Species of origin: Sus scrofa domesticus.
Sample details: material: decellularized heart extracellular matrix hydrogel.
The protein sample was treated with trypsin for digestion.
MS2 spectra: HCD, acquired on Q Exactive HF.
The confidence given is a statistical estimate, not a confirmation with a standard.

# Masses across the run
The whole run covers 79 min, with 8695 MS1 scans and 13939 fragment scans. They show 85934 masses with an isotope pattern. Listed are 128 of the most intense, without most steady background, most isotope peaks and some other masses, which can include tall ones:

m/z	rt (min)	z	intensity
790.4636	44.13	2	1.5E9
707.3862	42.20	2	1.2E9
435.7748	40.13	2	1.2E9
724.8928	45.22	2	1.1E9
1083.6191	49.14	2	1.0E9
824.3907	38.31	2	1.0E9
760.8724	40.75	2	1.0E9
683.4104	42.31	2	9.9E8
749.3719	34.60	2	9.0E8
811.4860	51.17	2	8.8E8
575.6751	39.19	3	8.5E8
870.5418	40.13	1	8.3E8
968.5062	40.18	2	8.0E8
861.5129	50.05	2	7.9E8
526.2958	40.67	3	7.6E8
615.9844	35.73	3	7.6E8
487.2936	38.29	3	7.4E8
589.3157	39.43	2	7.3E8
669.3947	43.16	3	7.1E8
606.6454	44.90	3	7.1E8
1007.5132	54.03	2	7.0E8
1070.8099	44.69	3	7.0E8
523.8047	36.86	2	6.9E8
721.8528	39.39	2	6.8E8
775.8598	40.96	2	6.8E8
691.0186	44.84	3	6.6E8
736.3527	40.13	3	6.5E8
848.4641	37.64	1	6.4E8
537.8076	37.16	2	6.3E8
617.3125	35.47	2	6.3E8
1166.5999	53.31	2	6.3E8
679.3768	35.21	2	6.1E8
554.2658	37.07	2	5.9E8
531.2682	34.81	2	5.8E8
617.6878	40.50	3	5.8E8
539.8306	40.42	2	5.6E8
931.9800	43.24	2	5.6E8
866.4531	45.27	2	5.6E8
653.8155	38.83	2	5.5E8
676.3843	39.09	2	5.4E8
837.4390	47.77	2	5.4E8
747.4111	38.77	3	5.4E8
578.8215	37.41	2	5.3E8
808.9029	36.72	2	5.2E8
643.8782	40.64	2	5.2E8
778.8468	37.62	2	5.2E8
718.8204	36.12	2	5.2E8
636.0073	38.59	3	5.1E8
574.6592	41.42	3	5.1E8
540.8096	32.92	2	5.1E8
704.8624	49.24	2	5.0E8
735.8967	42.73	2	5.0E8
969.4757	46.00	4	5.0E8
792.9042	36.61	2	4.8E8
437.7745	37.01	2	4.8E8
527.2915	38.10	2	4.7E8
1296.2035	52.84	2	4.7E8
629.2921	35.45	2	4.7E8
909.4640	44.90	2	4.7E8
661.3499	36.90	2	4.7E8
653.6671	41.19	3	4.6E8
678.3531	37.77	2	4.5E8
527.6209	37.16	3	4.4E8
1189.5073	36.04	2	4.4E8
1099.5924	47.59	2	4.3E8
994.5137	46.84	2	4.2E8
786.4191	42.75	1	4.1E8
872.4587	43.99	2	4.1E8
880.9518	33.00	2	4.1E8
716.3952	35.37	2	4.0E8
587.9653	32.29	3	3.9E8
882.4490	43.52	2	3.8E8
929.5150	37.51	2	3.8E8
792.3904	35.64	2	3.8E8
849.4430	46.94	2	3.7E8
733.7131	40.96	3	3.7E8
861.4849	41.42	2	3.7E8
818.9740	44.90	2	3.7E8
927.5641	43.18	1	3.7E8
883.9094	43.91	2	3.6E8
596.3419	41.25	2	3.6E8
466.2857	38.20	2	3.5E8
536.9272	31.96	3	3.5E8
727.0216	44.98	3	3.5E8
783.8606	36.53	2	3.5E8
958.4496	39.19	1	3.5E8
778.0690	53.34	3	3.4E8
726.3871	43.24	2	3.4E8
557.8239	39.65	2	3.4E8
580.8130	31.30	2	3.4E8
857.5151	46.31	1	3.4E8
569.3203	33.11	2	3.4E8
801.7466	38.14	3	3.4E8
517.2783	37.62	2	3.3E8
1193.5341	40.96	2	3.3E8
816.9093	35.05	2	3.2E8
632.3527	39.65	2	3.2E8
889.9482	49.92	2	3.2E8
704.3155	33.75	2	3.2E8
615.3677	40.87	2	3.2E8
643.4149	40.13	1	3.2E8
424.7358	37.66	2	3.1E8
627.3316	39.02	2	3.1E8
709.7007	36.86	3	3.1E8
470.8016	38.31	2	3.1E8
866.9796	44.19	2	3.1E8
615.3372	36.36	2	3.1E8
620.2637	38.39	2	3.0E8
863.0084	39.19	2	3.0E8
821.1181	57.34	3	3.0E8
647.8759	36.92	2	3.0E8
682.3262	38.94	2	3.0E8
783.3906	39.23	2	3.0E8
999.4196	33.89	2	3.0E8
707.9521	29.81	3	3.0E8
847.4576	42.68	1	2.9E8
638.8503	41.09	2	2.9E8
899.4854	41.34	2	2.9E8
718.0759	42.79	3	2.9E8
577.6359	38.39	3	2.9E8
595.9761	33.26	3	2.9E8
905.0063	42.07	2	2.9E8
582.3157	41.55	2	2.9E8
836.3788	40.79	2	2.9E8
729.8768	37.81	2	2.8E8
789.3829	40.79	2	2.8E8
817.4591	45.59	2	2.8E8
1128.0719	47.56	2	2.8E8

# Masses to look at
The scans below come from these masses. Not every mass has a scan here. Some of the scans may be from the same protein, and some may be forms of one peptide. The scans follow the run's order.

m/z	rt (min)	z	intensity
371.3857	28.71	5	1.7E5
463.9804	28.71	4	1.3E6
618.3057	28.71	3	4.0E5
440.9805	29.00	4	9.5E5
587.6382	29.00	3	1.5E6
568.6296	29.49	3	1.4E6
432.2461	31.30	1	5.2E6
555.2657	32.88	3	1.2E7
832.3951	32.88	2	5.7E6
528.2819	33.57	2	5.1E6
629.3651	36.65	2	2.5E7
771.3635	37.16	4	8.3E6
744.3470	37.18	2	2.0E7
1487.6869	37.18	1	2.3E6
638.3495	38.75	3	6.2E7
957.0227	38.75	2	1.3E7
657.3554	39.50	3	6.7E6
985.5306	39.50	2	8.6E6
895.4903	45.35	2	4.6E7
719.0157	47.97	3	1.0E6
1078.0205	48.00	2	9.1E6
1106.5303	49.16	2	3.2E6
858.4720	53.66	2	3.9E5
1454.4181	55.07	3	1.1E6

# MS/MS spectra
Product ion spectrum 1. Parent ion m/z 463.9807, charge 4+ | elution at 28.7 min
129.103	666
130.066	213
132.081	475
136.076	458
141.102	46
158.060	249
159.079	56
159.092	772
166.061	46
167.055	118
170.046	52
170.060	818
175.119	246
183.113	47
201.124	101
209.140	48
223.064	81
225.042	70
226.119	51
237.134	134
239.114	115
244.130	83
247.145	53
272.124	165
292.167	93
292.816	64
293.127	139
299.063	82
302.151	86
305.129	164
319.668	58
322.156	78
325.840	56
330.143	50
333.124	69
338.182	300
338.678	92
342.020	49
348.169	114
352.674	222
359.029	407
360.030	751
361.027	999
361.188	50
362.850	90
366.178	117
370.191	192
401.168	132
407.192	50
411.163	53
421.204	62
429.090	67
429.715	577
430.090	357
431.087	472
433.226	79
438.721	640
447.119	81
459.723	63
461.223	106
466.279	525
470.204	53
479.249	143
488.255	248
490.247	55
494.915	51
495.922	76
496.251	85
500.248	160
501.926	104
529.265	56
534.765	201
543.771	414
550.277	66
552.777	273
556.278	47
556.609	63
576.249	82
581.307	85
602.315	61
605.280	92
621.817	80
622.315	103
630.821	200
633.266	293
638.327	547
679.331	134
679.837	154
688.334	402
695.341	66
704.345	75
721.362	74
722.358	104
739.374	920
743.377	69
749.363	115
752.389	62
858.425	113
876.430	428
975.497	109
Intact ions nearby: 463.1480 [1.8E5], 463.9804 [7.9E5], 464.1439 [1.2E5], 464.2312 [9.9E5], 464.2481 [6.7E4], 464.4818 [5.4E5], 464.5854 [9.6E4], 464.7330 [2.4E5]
Annotation:
175.119: y1 +R
338.182: y2 +Y
466.279: y3 +K
581.307: y4 +D
638.327: y5 +G
319.668: y5++
739.374: y6 +T
370.191: y6++
876.430: y7 +H
438.721: y7++
292.816: y7+++
975.497: y8 +V
488.255: y8++
325.840: y8+++
552.777: y9++ +E
602.315: y10++ +V
630.821: y11++ +G
688.334: y12++ +D
752.389: y13++ +K
501.926: y13+++
556.278: y14+++ +Y
749.363: b6
721.362: y6-H2O
361.188: y6-H2O++
858.425: y7-H2O
429.715: y7-H2O++
479.249: y8-H2O++
543.771: y9-H2O++
621.817: y11-H2O++
622.315: y11-NH3++
679.331: y12-H2O++
743.377: y13-H2O++
461.223: b3-NH3
576.249: b4-NH3
633.266: b5-NH3
366.178: b6-H2O++
322.156: a2
459.723: precursor-NH3++++
159.079: TG internal
209.140: VH-CO internal
237.134: VH internal
239.114: HT internal
244.130: KD internal
272.124: DGV internal
292.167: YK internal
401.168: DGVE internal
407.192: YKD internal
411.163: HTGD internal
136.076: Y immonium
159.092: W immonium
556.609: y14+++ iso1
679.837: y12-H2O++ iso1
Best hit: WYKDGVEVHTGDKYR
Estimated probability: 99%

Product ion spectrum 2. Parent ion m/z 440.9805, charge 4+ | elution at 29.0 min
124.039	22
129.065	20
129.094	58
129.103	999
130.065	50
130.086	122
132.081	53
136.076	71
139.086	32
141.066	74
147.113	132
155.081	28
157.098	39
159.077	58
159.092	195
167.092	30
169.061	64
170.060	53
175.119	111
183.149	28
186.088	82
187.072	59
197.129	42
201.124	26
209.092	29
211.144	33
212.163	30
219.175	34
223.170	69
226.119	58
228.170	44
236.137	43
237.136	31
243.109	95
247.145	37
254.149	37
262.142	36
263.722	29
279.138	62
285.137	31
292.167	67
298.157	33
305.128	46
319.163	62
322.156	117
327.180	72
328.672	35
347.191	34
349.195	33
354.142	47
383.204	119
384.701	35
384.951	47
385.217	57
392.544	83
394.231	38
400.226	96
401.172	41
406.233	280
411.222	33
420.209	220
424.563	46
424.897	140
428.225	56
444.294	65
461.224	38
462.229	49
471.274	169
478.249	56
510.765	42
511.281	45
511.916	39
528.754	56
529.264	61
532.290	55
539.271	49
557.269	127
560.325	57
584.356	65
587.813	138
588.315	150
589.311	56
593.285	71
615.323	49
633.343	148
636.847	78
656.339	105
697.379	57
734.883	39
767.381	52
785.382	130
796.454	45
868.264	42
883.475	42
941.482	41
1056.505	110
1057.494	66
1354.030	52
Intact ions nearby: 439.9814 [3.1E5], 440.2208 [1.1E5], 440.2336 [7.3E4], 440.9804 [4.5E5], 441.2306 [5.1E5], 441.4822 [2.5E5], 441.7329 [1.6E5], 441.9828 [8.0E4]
Annotation:
147.113: y1 +K
262.142: y2 +D
319.163: y3 +G
420.209: y4 +T
557.269: y5 +H
279.138: y5++
656.339: y6 +V
328.672: y6++
785.382: y7 +E
941.482: y9 +GV
1056.505: y10 +D
528.754: y10++
767.381: y13++ +WYK
511.916: y13+++
228.170: b2 +VK
129.103: y1-H2O
130.086: y1-NH3
462.229: y9-H2O++
211.144: b2-NH3
478.249: KWY internal
136.076: Y immonium
159.092: W immonium
Best hit: VKWYKDGVEVHTGDK
Estimated probability: 99%

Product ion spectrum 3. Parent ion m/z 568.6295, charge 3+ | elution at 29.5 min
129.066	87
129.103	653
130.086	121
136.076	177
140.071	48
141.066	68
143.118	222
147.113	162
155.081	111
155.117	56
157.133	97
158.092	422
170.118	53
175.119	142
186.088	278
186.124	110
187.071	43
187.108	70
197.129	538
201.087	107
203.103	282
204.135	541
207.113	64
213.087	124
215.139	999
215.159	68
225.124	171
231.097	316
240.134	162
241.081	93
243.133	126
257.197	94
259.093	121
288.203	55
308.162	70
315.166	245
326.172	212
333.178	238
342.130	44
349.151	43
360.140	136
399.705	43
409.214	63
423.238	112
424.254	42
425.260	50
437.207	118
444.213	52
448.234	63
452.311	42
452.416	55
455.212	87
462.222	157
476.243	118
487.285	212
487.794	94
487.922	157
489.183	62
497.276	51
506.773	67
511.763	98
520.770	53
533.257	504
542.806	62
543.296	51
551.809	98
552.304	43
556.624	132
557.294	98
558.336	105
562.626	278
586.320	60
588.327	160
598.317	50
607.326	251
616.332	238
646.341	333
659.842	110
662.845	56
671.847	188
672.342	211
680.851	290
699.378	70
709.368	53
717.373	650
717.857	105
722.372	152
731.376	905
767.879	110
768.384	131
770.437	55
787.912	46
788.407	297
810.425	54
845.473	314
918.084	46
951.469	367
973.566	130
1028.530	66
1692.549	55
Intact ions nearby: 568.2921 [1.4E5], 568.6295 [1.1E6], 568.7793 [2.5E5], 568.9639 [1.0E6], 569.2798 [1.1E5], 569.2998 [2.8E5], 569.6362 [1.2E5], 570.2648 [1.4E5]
Annotation:
147.113: y1 +K
204.135: y2 +G
333.178: y3 +E
462.222: y4 +E
533.257: y5 +A
646.341: y6 +L
717.373: y7 +A
845.473: y8 +K
423.238: y8++
973.566: y9 +K
487.285: y9++
551.809: y10++ +E
616.332: y11++ +E
680.851: y12++ +E
731.376: y13++ +T
487.922: y13+++
787.912: y14++ +L
243.133: b2 +EL
586.320: b10++
129.103: y1-H2O
130.086: y1-NH3
186.124: y2-H2O
187.108: y2-NH3
315.166: y3-H2O
444.213: y4-H2O
699.378: y7-H2O
542.806: y10-H2O++
543.296: y10-NH3++
607.326: y11-H2O++
671.847: y12-H2O++
672.342: y12-NH3++
722.372: y13-H2O++
225.124: b2-H2O
326.172: b3-H2O
455.212: b4-H2O
520.770: b9-H2O++
215.139: a2
562.626: precursor-H2O+++
187.071: EG internal
201.087: AE internal
203.103: TE-CO internal
213.087: TE-H2O internal
231.097: TE internal
241.081: EE-H2O internal
257.197: KK internal
259.093: EE internal
342.130: TEE-H2O internal
360.140: TEE internal
489.183: TEEE internal
Best hit: ELTEEEKKALAEEGK
Estimated probability: 99%

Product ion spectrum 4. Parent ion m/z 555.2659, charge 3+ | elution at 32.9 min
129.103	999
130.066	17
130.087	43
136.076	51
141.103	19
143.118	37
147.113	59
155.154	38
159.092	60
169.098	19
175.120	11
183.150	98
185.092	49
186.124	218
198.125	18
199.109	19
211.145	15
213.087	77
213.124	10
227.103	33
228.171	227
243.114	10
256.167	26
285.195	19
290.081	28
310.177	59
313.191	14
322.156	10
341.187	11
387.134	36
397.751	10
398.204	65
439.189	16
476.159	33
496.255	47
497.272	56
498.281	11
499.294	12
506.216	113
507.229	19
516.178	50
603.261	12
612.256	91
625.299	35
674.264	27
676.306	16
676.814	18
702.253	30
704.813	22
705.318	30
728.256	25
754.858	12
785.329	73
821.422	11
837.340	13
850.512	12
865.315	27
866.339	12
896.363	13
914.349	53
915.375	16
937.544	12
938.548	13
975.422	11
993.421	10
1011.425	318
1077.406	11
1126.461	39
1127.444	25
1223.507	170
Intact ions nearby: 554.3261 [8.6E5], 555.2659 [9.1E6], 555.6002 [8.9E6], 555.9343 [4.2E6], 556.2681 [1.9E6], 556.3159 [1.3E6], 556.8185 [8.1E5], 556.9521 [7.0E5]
Annotation:
147.113: y1 +K
310.177: y2 +Y
496.255: y3 +W
625.299: y4 +E
785.329: y5 +C[Carbamidomethyl]
1011.425: y7 +PE
506.216: y7++
1126.461: y8 +D
1223.507: y9 +P
612.256: y9++
676.306: y10++ +K
704.813: y11++ +G
256.167: b2 +[Carbamidomethyl]-VV
313.191: b3 +G
130.087: y1-NH3
896.363: y6-H2O
993.421: y7-H2O
129.103: a1
228.171: a2
285.195: a3
185.092: PD-CO internal
186.124: GK internal
199.109: PE-CO internal
213.087: PD internal
227.103: PE internal
290.081: EC[Carbamidomethyl] internal
387.134: PEC[Carbamidomethyl] internal
398.204: GKPD internal
476.159: C[Carbamidomethyl]EW internal
516.178: PEC[Carbamidomethyl]E internal
702.253: PEC[Carbamidomethyl]EW internal
728.256: PDPEC[Carbamidomethyl]E internal
865.315: PEC[Carbamidomethyl]EWY internal
136.076: Y immonium
159.092: W immonium
676.814: y10++ iso1
705.318: y11++ iso1
Best hit: [Carbamidomethyl]-VVGKPDPEC[Carbamidomethyl]EWYK
Estimated probability: 75%
Could also be: anything else, 25%

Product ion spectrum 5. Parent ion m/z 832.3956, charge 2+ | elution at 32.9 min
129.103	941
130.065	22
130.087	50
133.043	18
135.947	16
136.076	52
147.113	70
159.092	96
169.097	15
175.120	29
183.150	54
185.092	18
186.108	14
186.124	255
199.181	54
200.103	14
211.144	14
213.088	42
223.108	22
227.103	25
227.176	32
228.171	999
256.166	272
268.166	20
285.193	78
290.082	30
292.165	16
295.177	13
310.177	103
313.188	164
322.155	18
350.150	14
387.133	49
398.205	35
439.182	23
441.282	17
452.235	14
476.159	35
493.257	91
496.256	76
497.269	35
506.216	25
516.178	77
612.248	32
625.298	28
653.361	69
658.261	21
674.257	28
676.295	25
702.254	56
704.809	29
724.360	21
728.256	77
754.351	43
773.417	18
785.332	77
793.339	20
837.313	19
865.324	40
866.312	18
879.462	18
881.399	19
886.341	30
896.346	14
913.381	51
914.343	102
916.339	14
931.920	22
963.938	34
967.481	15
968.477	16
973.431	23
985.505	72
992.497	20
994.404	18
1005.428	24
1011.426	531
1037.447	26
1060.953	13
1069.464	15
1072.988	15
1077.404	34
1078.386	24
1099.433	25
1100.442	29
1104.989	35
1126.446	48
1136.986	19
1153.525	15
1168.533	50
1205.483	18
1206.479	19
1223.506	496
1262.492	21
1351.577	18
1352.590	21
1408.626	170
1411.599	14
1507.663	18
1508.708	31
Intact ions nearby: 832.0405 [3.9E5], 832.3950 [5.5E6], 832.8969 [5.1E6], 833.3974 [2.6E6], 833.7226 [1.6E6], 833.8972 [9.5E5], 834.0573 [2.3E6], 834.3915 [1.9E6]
Annotation:
147.113: y1 +K
310.177: y2 +Y
496.256: y3 +W
625.298: y4 +E
785.332: y5 +C[Carbamidomethyl]
1011.426: y7 +PE
506.216: y7++
1126.446: y8 +D
1223.506: y9 +P
612.248: y9++
676.295: y10++ +K
1408.626: y11 +G
704.809: y11++
754.351: y12++ +V
256.166: b2 +[Carbamidomethyl]-VV
313.188: b3 +G
441.282: b4 +K
653.361: b6 +PD
879.462: b8 +PE
1168.533: b10 +C[Carbamidomethyl]E
130.087: y1-NH3
292.165: y2-H2O
994.404: y7-NH3
1205.483: y9-H2O
1206.479: y9-NH3
295.177: b3-H2O
129.103: a1
228.171: a2
285.193: a3
185.092: PD-CO internal
186.124: GK internal
213.088: PD internal
227.103: PE internal
290.082: EC[Carbamidomethyl] internal
322.155: WY-CO internal
350.150: WY internal
387.133: PEC[Carbamidomethyl] internal
398.205: GKPD internal
439.182: PDPE internal
476.159: C[Carbamidomethyl]EW internal
516.178: PEC[Carbamidomethyl]E internal
702.254: PEC[Carbamidomethyl]EW internal
728.256: PDPEC[Carbamidomethyl]E internal
865.324: PEC[Carbamidomethyl]EWY internal
133.043: C(cam) immonium
136.076: Y immonium
159.092: W immonium
Best hit: [Carbamidomethyl]-VVGKPDPEC[Carbamidomethyl]EWYK
Estimated probability: 85%
Could also be: anything else, 15%

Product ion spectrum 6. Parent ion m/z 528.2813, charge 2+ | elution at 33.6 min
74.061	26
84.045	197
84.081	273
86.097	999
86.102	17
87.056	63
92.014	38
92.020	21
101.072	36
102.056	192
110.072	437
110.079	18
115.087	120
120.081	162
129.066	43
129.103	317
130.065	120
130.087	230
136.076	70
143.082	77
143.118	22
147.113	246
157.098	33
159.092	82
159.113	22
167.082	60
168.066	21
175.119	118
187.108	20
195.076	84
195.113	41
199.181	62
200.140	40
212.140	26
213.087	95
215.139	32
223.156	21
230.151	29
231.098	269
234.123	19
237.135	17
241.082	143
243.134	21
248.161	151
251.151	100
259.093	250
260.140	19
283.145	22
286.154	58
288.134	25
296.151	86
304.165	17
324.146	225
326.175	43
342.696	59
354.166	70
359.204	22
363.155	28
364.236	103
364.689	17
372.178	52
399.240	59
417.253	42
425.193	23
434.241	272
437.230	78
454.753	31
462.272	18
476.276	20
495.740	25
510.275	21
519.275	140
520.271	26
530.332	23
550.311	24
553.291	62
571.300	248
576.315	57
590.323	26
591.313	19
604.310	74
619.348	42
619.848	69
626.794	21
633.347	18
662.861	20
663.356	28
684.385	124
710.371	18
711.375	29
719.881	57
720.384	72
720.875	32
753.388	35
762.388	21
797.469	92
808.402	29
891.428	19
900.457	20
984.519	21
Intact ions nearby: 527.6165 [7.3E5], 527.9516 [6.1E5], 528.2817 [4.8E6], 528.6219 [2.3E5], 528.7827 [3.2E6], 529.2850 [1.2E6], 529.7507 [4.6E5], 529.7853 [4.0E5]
Annotation:
147.113: y1 +K
248.161: y2 +T
434.241: y3 +W
571.300: y4 +H
286.154: y4++
684.385: y5 +L
342.696: y5++
797.469: y6 +L
399.240: y6++
259.093: b2 +EE
372.178: b3 +L
808.402: b6 +LHW
129.103: y1-H2O
130.087: y1-NH3
230.151: y2-H2O
553.291: y4-H2O
454.753: y7-H2O++
241.082: b2-H2O
354.166: b3-H2O
604.310: b5-H2O
102.056: a1
231.098: a2
519.275: precursor-H2O++
215.139: EL-CO internal
223.156: LH-CO internal
243.134: EL internal
251.151: LH internal
260.140: WT-CO internal
288.134: WT internal
296.151: HW-CO internal
324.146: HW internal
364.236: LLH internal
425.193: HWT internal
437.230: LHW internal
550.311: LLHW internal
74.061: T immonium
84.045: E-H2O immonium
84.081: K-NH3 immonium
86.097: L/I immonium
110.072: H immonium
159.092: W immonium
Best hit: EELLHWTK
Estimated probability: 99%

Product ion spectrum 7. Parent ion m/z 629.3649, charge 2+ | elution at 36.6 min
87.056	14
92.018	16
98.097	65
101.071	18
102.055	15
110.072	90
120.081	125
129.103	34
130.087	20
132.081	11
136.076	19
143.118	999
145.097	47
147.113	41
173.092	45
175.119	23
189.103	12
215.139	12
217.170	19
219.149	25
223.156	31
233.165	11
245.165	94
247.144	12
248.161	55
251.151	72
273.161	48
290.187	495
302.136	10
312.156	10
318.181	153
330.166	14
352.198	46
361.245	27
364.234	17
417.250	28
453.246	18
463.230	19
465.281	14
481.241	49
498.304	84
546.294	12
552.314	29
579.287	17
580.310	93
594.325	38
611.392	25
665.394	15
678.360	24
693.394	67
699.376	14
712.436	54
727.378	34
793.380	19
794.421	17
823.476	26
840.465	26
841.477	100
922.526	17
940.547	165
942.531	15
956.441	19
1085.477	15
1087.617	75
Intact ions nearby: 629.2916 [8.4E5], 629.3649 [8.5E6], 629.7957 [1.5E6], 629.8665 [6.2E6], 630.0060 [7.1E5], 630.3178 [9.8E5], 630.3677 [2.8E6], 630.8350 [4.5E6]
Annotation:
147.113: y1 +K
248.161: y2 +T
361.245: y3 +I
498.304: y4 +H
611.392: y5 +L
712.436: y6 +T
841.477: y7 +E
940.547: y8 +V
1087.617: y9 +F
318.181: b2 +[Carbamidomethyl]-LF
417.250: b3 +V
546.294: b4 +E
129.103: y1-H2O
130.087: y1-NH3
143.118: a1
290.187: a2
215.139: TL internal
219.149: FV-CO internal
223.156: LH-CO internal
247.144: FV internal
251.151: LH internal
312.156: VET-H2O internal
330.166: VET internal
352.198: TLH internal
364.234: LHI internal
465.281: TLHI internal
481.241: ETLH internal
102.055: E immonium
110.072: H immonium
120.081: F immonium
Best hit: [Carbamidomethyl]-LFVETLHITK
Estimated probability: 85%
Could also be: anything else, 15%

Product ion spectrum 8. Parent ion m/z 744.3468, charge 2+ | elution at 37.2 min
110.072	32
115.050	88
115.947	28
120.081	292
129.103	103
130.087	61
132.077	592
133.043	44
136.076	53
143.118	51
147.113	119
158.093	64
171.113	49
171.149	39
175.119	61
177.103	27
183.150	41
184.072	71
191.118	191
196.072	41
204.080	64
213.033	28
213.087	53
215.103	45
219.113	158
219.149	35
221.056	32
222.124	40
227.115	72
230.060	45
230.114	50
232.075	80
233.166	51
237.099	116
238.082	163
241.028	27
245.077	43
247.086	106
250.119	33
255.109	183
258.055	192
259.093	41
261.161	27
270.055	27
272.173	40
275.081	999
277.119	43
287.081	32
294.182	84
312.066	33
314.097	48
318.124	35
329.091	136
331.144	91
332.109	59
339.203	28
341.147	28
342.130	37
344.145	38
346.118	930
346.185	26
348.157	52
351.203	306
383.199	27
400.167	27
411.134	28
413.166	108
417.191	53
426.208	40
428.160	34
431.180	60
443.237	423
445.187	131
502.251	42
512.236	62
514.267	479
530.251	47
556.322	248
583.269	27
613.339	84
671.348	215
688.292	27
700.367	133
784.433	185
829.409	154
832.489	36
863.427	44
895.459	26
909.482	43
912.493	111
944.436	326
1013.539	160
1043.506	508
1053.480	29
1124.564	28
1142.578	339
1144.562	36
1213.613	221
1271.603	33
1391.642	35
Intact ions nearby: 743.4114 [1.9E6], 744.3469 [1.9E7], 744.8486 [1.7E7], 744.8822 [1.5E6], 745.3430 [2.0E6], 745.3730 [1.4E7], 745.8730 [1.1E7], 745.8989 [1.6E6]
Annotation:
147.113: y1 +K
294.182: y2 +F
351.203: y3 +G
514.267: y4 +Y
613.339: y5 +V
700.367: y6 +S
829.409: y7 +E
944.436: y8 +D
1043.506: y9 +V
1142.578: y10 +V
1213.613: y11 +A
275.081: b2 +NC[Carbamidomethyl]
346.118: b3 +A
445.187: b4 +V
129.103: y1-H2O
130.087: y1-NH3
1124.564: y10-H2O
258.055: b2-NH3
329.091: b3-NH3
428.160: b4-NH3
247.086: a2
318.124: a3
417.191: a4
143.118: AV-CO internal
171.113: AV internal
204.080: C[Carbamidomethyl]A-CO internal
215.103: VD internal
232.075: C[Carbamidomethyl]A internal
245.077: DE internal
314.097: DES-H2O internal
331.144: C[Carbamidomethyl]AV internal
332.109: DES internal
344.145: VDE internal
431.180: VDES internal
120.081: F immonium
133.043: C(cam) immonium
136.076: Y immonium
Best hit: NC[Carbamidomethyl]AVVDESVYGFK
Estimated probability: 99%

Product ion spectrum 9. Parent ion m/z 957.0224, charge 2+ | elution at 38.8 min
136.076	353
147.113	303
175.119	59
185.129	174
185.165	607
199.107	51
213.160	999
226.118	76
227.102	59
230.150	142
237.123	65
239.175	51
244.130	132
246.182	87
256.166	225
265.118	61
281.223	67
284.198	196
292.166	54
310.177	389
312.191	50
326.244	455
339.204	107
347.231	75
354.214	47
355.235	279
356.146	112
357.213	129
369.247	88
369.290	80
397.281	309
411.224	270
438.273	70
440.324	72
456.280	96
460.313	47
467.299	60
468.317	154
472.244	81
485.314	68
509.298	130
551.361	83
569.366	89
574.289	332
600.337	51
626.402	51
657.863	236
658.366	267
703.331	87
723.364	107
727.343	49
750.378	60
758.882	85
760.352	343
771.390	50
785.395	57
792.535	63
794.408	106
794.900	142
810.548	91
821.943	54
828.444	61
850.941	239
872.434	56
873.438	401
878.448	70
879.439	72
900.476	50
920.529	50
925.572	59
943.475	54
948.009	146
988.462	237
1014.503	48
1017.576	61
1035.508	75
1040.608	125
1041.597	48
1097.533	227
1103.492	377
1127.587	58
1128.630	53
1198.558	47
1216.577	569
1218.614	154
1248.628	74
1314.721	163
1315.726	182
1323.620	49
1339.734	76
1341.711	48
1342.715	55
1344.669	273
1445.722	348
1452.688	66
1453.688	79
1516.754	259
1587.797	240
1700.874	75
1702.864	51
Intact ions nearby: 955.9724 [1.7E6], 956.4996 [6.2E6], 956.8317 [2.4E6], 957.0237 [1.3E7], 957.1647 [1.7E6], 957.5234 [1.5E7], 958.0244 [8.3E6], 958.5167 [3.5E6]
Annotation:
147.113: y1 +K
310.177: y2 +Y
411.224: y3 +T
574.289: y4 +Y
703.331: y5 +E
760.352: y6 +G
873.438: y7 +I
988.462: y8 +D
1103.492: y9 +D
1216.577: y10 +L
1344.669: y11 +K
1445.722: y12 +T
723.364: y12++
1516.754: y13 +A
758.882: y13++
1587.797: y14 +A
794.408: y14++
1700.874: y15 +I
850.941: y15++
900.476: y16++ +V
213.160: b2 +LV
326.244: b3 +I
397.281: b4 +A
468.317: b5 +A
569.366: b6 +T
810.548: b8 +KL
925.572: b9 +D
1040.608: b10 +D
292.166: y2-H2O
1198.558: y10-H2O
785.395: y14-H2O++
551.361: b6-H2O
792.535: b8-H2O
185.165: a2
440.324: a5
948.009: precursor-H2O++
185.129: IA internal
226.118: AAT-H2O internal
230.150: TK internal
237.123: YT-CO internal
244.130: AAT internal
256.166: IAA internal
265.118: YT internal
284.198: VIA internal
355.235: VIAA internal
357.213: KLD internal
472.244: KLDD internal
136.076: Y immonium
Best hit: LVIAATKLDDIGEYTYK
Estimated probability: 99%

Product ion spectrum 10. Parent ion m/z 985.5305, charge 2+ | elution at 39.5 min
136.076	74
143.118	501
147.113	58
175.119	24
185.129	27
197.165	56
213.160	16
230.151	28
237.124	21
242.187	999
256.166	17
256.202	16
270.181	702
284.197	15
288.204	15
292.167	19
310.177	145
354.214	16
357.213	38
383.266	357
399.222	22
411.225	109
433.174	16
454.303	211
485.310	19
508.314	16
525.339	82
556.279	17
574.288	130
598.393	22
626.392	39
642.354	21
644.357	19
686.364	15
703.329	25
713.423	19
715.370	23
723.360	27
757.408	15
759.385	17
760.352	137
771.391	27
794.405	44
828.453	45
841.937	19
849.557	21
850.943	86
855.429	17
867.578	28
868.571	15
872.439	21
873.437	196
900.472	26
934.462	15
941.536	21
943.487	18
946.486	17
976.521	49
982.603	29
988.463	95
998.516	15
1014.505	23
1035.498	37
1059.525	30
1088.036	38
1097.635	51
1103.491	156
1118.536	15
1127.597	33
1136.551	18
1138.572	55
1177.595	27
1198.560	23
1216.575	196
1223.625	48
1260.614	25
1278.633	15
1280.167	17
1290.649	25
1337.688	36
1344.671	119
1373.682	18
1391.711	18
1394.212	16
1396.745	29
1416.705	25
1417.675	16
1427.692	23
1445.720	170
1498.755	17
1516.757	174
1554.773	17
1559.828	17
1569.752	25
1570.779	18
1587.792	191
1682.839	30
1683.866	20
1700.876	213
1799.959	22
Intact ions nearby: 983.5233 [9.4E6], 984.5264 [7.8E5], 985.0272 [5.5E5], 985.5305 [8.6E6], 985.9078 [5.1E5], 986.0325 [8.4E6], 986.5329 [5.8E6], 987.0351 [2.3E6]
Against scan 9, this peptide measures about 57.02 Da heavier. The peaks in common include that scan's y12, y12++, y13, y14, y14++, y15, y15++ and y16++. Shifted by that mass: that scan's b2 to 270.181, b3 to 383.266, b4 to 454.303, b5 to 525.339, b6 to 626.392.
Annotation:
147.113: y1 +K
310.177: y2 +Y
411.225: y3 +T
574.288: y4 +Y
703.329: y5 +E
760.352: y6 +G
873.437: y7 +I
988.463: y8 +D
1103.491: y9 +D
1216.575: y10 +L
1344.671: y11 +K
1445.720: y12 +T
723.360: y12++
1516.757: y13 +A
1587.792: y14 +A
794.405: y14++
1700.876: y15 +I
850.943: y15++
1799.959: y16 +V
900.472: y16++
270.181: b2 +[Carbamidomethyl]-LV
383.266: b3 +I
454.303: b4 +A
525.339: b5 +A
626.392: b6 +T
982.603: b9 +KLD
1559.828: b14
292.167: y2-H2O
556.279: y4-H2O
855.429: y7-H2O
1198.560: y10-H2O
1498.755: y13-H2O
1570.779: y14-NH3
841.937: y15-H2O++
849.557: b8-H2O
143.118: a1
242.187: a2
598.393: a6
976.521: precursor-H2O++
185.129: IA internal
213.160: VI internal
230.151: TK internal
256.166: IAA internal
284.197: VIA internal
357.213: KLD internal
136.076: Y immonium
Best hit: [Carbamidomethyl]-LVIAATKLDDIGEYTYK
Estimated probability: 85%
Could also be: anything else, 15%

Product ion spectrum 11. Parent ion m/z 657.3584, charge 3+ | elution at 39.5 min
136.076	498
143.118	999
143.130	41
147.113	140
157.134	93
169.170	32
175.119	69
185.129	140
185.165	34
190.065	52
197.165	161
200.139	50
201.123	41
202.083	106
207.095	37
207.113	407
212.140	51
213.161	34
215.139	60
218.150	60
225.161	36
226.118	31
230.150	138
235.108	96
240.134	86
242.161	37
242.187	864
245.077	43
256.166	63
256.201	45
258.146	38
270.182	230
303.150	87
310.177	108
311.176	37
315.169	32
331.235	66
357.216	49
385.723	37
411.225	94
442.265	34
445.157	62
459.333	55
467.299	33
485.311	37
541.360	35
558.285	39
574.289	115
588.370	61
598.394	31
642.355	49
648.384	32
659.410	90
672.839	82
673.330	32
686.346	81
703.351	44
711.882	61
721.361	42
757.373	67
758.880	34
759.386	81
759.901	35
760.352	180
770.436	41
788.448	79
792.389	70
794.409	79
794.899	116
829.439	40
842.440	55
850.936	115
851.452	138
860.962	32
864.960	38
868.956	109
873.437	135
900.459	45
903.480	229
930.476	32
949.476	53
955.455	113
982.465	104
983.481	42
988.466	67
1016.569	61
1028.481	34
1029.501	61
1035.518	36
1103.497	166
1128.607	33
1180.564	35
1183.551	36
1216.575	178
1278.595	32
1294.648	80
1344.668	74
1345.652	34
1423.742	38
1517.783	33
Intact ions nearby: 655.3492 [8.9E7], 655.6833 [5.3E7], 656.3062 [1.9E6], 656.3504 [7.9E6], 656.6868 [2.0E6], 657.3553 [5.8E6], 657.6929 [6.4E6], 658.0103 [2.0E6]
The same neutral mass as scan 10, at another charge and at about the same time. Recurring here: scan 10's y4, y6, y7, y8, y9, y10, y11 and y15++.
Annotation:
147.113: y1 +K
310.177: y2 +Y
411.225: y3 +T
574.289: y4 +Y
760.352: y6 +GE
873.437: y7 +I
988.466: y8 +D
1103.497: y9 +D
1216.575: y10 +L
1344.668: y11 +K
672.839: y11++
758.880: y13++ +AT
850.936: y15++ +IA
270.182: b2 +[Carbamidomethyl]-LV
143.118: a1
242.187: a2
157.134: IA-CO internal
185.129: IA internal
185.165: VI-CO internal
212.140: TK-H2O internal
213.161: VI internal
230.150: TK internal
256.166: IAA internal
357.216: KLD internal
136.076: Y immonium
Best hit: [Carbamidomethyl]-LVIAATKLDDIGEYTYK
Estimated probability: 70%
Could also be: anything else, 30%

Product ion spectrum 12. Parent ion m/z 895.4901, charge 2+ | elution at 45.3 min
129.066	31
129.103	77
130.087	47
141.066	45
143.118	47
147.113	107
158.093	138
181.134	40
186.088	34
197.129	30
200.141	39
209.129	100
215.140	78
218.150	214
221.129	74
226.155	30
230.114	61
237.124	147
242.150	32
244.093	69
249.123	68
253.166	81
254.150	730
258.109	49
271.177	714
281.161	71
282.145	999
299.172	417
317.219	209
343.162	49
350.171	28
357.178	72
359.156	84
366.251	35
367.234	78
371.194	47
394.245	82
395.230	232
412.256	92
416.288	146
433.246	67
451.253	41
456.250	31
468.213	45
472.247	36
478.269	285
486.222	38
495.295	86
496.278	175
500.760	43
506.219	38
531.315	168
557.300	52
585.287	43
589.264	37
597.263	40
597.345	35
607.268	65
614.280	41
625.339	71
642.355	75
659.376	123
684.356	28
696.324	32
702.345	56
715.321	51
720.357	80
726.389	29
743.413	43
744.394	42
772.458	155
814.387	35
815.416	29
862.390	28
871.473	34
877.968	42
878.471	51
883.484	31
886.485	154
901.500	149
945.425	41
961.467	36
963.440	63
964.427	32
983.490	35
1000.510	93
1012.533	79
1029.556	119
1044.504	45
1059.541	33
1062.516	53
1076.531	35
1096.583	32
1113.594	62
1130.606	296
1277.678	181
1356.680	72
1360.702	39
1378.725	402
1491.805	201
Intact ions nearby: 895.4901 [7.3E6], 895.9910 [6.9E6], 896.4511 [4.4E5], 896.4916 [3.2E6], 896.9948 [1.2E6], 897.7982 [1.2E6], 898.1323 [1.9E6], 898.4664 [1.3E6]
Annotation: nothing assigned
Best hit: none found

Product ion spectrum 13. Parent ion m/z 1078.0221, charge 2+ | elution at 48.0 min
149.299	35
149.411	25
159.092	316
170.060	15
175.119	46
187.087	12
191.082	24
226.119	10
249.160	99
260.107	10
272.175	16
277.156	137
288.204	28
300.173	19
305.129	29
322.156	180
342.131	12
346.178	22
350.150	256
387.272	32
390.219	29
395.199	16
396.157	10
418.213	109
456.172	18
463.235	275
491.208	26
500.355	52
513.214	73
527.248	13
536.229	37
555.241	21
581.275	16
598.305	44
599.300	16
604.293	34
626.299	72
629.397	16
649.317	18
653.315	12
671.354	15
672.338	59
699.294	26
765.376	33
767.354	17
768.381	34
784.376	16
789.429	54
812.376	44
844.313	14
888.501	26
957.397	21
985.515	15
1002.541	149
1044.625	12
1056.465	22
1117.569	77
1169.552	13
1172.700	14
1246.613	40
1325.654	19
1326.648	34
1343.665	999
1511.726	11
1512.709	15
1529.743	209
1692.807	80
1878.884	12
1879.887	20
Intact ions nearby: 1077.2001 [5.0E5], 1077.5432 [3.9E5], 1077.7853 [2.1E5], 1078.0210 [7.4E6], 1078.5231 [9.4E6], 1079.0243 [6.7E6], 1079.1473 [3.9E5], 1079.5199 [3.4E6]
Annotation:
175.119: y1 +R
288.204: y2 +I
387.272: y3 +V
500.355: y4 +L
629.397: y5 +E
789.429: y6 +C[Carbamidomethyl]
888.501: y7 +V
1002.541: y8 +N
1117.569: y9 +D
1246.613: y10 +E
1343.665: y11 +P
672.338: y11++
1529.743: y12 +W
765.376: y12++
1692.807: y13 +Y
1878.884: y14 +W
277.156: b2 +IY
463.235: b3 +W
626.299: b4 +Y
812.376: b5 +W
985.515: y8-NH3
1325.654: y11-H2O
1326.648: y11-NH3
1511.726: y12-H2O
1512.709: y12-NH3
249.160: a2
598.305: a4
260.107: VC[Carbamidomethyl] internal
322.156: YW-CO internal
342.131: PED internal
350.150: YW internal
456.172: PEDN internal
513.214: YWY internal
536.229: WYW internal
555.241: PEDNV internal
699.294: YWYW internal
159.092: W immonium
1879.887: y14 iso1
Best hit: IYWYWPEDNVC[Carbamidomethyl]ELVIR
Estimated probability: 99%

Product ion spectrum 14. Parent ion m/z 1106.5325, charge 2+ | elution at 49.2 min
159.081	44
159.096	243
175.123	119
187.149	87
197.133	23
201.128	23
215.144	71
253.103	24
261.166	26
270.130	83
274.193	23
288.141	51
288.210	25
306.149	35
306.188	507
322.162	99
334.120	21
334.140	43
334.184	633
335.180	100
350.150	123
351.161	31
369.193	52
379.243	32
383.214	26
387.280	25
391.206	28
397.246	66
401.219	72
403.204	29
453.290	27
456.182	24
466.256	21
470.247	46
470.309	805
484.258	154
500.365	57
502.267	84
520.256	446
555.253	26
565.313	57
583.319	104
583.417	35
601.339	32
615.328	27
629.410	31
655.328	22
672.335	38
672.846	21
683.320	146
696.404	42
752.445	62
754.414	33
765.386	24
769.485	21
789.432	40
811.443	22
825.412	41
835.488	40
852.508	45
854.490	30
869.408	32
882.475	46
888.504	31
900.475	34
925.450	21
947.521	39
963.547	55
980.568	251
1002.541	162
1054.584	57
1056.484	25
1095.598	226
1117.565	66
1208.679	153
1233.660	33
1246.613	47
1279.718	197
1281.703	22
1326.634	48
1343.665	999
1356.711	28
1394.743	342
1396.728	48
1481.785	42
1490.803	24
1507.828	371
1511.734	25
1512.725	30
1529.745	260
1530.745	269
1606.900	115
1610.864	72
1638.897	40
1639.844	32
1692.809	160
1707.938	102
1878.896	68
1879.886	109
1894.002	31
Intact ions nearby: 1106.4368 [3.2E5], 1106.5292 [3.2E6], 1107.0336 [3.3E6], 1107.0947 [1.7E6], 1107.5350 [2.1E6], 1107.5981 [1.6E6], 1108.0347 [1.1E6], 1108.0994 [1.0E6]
Against scan 13, this peptide measures about 57.02 Da heavier. Recurring here: scan 13's y9, y10, y11, y11++, y12, y12++, y13 and y14. Shifted by that mass: scan 13's b3 to 520.256, b4 to 683.320, b5 to 869.408.
Annotation:
789.432: y6
888.504: y7 +V
1002.541: y8 +N
1117.565: y9 +D
1246.613: y10 +E
1343.665: y11 +P
672.335: y11++
1529.745: y12 +W
765.386: y12++
1692.809: y13 +Y
1878.896: y14 +W
520.256: b3 +[Carbamidomethyl]-IYW
683.320: b4 +Y
869.408: b5 +W
1326.634: y11-NH3
1511.734: y12-H2O
1512.725: y12-NH3
655.328: a4
1530.745: y12 iso1
1879.886: y14 iso1
Best hit: [Carbamidomethyl]-IYWYWPEDNVC[Carbamidomethyl]ELVIR
Estimated probability: 75%
Could also be: anything else, 25%

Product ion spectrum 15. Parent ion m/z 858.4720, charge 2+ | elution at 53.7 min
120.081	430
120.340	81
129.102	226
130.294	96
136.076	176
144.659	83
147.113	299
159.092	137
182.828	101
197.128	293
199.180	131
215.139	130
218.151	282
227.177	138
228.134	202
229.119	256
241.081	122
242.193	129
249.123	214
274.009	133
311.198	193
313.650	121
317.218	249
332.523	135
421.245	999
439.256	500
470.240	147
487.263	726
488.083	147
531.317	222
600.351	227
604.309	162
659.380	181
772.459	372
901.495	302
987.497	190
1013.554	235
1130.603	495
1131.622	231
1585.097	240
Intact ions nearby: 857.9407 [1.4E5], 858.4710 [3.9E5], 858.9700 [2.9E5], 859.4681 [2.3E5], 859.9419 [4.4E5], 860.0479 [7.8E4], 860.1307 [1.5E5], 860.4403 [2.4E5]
Annotation:
147.113: y1 +K
218.151: y2 +A
317.218: y3 +V
531.317: y5 +DV
659.380: y6 +Q
772.459: y7 +L
901.495: y8 +E
1130.603: y10 +TQ
439.256: b4
129.102: y1-H2O
421.245: b4-H2O
197.128: a2
199.180: LI-CO internal
215.139: IT internal
227.177: LI internal
249.123: TF internal
120.081: F immonium
Best hit: [Gln->pyro-Glu]-QLITFTQELQDVVAK
Estimated probability: 90%

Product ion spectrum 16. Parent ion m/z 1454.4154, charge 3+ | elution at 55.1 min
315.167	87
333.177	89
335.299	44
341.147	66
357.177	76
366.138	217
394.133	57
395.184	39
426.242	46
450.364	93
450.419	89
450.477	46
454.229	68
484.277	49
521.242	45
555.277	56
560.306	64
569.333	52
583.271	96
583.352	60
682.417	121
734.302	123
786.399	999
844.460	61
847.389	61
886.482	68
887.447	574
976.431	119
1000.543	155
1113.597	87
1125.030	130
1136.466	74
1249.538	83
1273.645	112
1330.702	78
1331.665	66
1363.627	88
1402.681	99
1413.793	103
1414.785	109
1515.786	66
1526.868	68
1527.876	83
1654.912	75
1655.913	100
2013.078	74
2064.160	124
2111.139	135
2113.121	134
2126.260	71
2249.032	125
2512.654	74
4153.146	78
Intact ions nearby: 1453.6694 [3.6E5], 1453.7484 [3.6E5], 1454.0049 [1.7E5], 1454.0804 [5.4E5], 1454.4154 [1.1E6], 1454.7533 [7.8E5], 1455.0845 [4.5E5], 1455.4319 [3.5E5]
Annotation:
333.177: y3 +EGK
560.306: y5 +NI
786.399: y7 +PE
887.447: y8 +T
1000.543: y9 +I
1113.597: y10 +I
1273.645: y11 +C[Carbamidomethyl]
1402.681: y12 +E
1515.786: y13 +L
2249.032: y20
1125.030: y20++
583.352: b6
682.417: b7 +V
1413.793: b13
1526.868: b14 +L
1654.912: b15 +Q
2111.139: b19
315.167: y3-H2O
341.147: PEN internal
357.177: LQD internal
454.229: PENI internal
583.271: PENIE internal
1414.785: b13 iso1
1527.876: b14 iso1
1655.913: b15 iso1
Best hit: LIVEGAVVEFVKELQDIEVPESFSGELEC[Carbamidomethyl]IITPENIEGK isolated at M+2
Estimated probability: 65%
Could also be: LIVEGAVVEFVKELQ[Deamidated]DIEVPESFSGELEC[Carbamidomethyl]IITPENIEGK isolated at M+1, 25%
The extra dalton could be deamidation or an isotope peak.

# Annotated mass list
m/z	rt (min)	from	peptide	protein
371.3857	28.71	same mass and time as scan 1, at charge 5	WYKDGVEVHTGDKYR	Titin (A0A8D0P1X1)
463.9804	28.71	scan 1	WYKDGVEVHTGDKYR	Titin (A0A8D0P1X1)
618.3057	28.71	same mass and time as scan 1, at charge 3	WYKDGVEVHTGDKYR	Titin (A0A8D0P1X1)
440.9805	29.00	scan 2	VKWYKDGVEVHTGDK	Titin (A0A8D0P1X1)
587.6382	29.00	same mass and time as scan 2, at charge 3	VKWYKDGVEVHTGDK	Titin (A0A8D0P1X1)
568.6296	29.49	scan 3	ELTEEEKKALAEEGK	Titin (A0A8D0P1X1)
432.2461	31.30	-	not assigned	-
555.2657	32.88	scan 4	[Carbamidomethyl]-VVGKPDPEC[Carbamidomethyl]EWYK (uncertain)	Titin (A0A8D0P1X1), if the peptide is right
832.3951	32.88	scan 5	[Carbamidomethyl]-VVGKPDPEC[Carbamidomethyl]EWYK	Titin (A0A8D0P1X1)
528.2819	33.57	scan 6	EELLHWTK	Titin (A0A8D0P1X1)
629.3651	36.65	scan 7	[Carbamidomethyl]-LFVETLHITK	Titin (A0A8D0P1X1)
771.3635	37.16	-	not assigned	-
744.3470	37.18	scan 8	NC[Carbamidomethyl]AVVDESVYGFK	Titin (A0A8D0P1X1)
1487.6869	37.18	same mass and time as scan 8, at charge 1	NC[Carbamidomethyl]AVVDESVYGFK	Titin (A0A8D0P1X1)
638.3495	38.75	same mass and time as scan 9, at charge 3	LVIAATKLDDIGEYTYK	Titin (A0A8D0P1X1)
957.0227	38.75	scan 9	LVIAATKLDDIGEYTYK	Titin (A0A8D0P1X1)
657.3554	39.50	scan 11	[Carbamidomethyl]-LVIAATKLDDIGEYTYK (uncertain)	Titin (A0A8D0P1X1), if the peptide is right
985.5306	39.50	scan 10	[Carbamidomethyl]-LVIAATKLDDIGEYTYK	Titin (A0A8D0P1X1)
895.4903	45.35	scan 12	not assigned	-
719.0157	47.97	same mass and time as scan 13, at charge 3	IYWYWPEDNVC[Carbamidomethyl]ELVIR	Titin (A0A8D0P1X1)
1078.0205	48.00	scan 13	IYWYWPEDNVC[Carbamidomethyl]ELVIR	Titin (A0A8D0P1X1)
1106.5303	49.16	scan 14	[Carbamidomethyl]-IYWYWPEDNVC[Carbamidomethyl]ELVIR (uncertain)	Titin (A0A8D0P1X1), if the peptide is right
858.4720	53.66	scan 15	[Gln->pyro-Glu]-QLITFTQELQDVVAK	Titin (A0A8D0P1X1)
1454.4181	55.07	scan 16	LIVEGAVVEFVKELQDIEVPESFSGELEC[Carbamidomethyl]IITPENIEGK isolated at M+2 (uncertain)	Titin (A0A8D0P1X1)

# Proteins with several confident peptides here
- Scans 1, 2, 3, 5, 6, 7, 8, 9, 10, 13, 15 and 16: 11 peptides of Titin (A0A8D0P1X1). These scans cover residues 1986-2008, 2051-2063, 2074-2089, 2122-2136, 2155-2171, 2210-2248, 2626-2642, 2718-2730 and 2827-2836 of its 27034 residues. Scans 4, 11 and 14 may belong here too.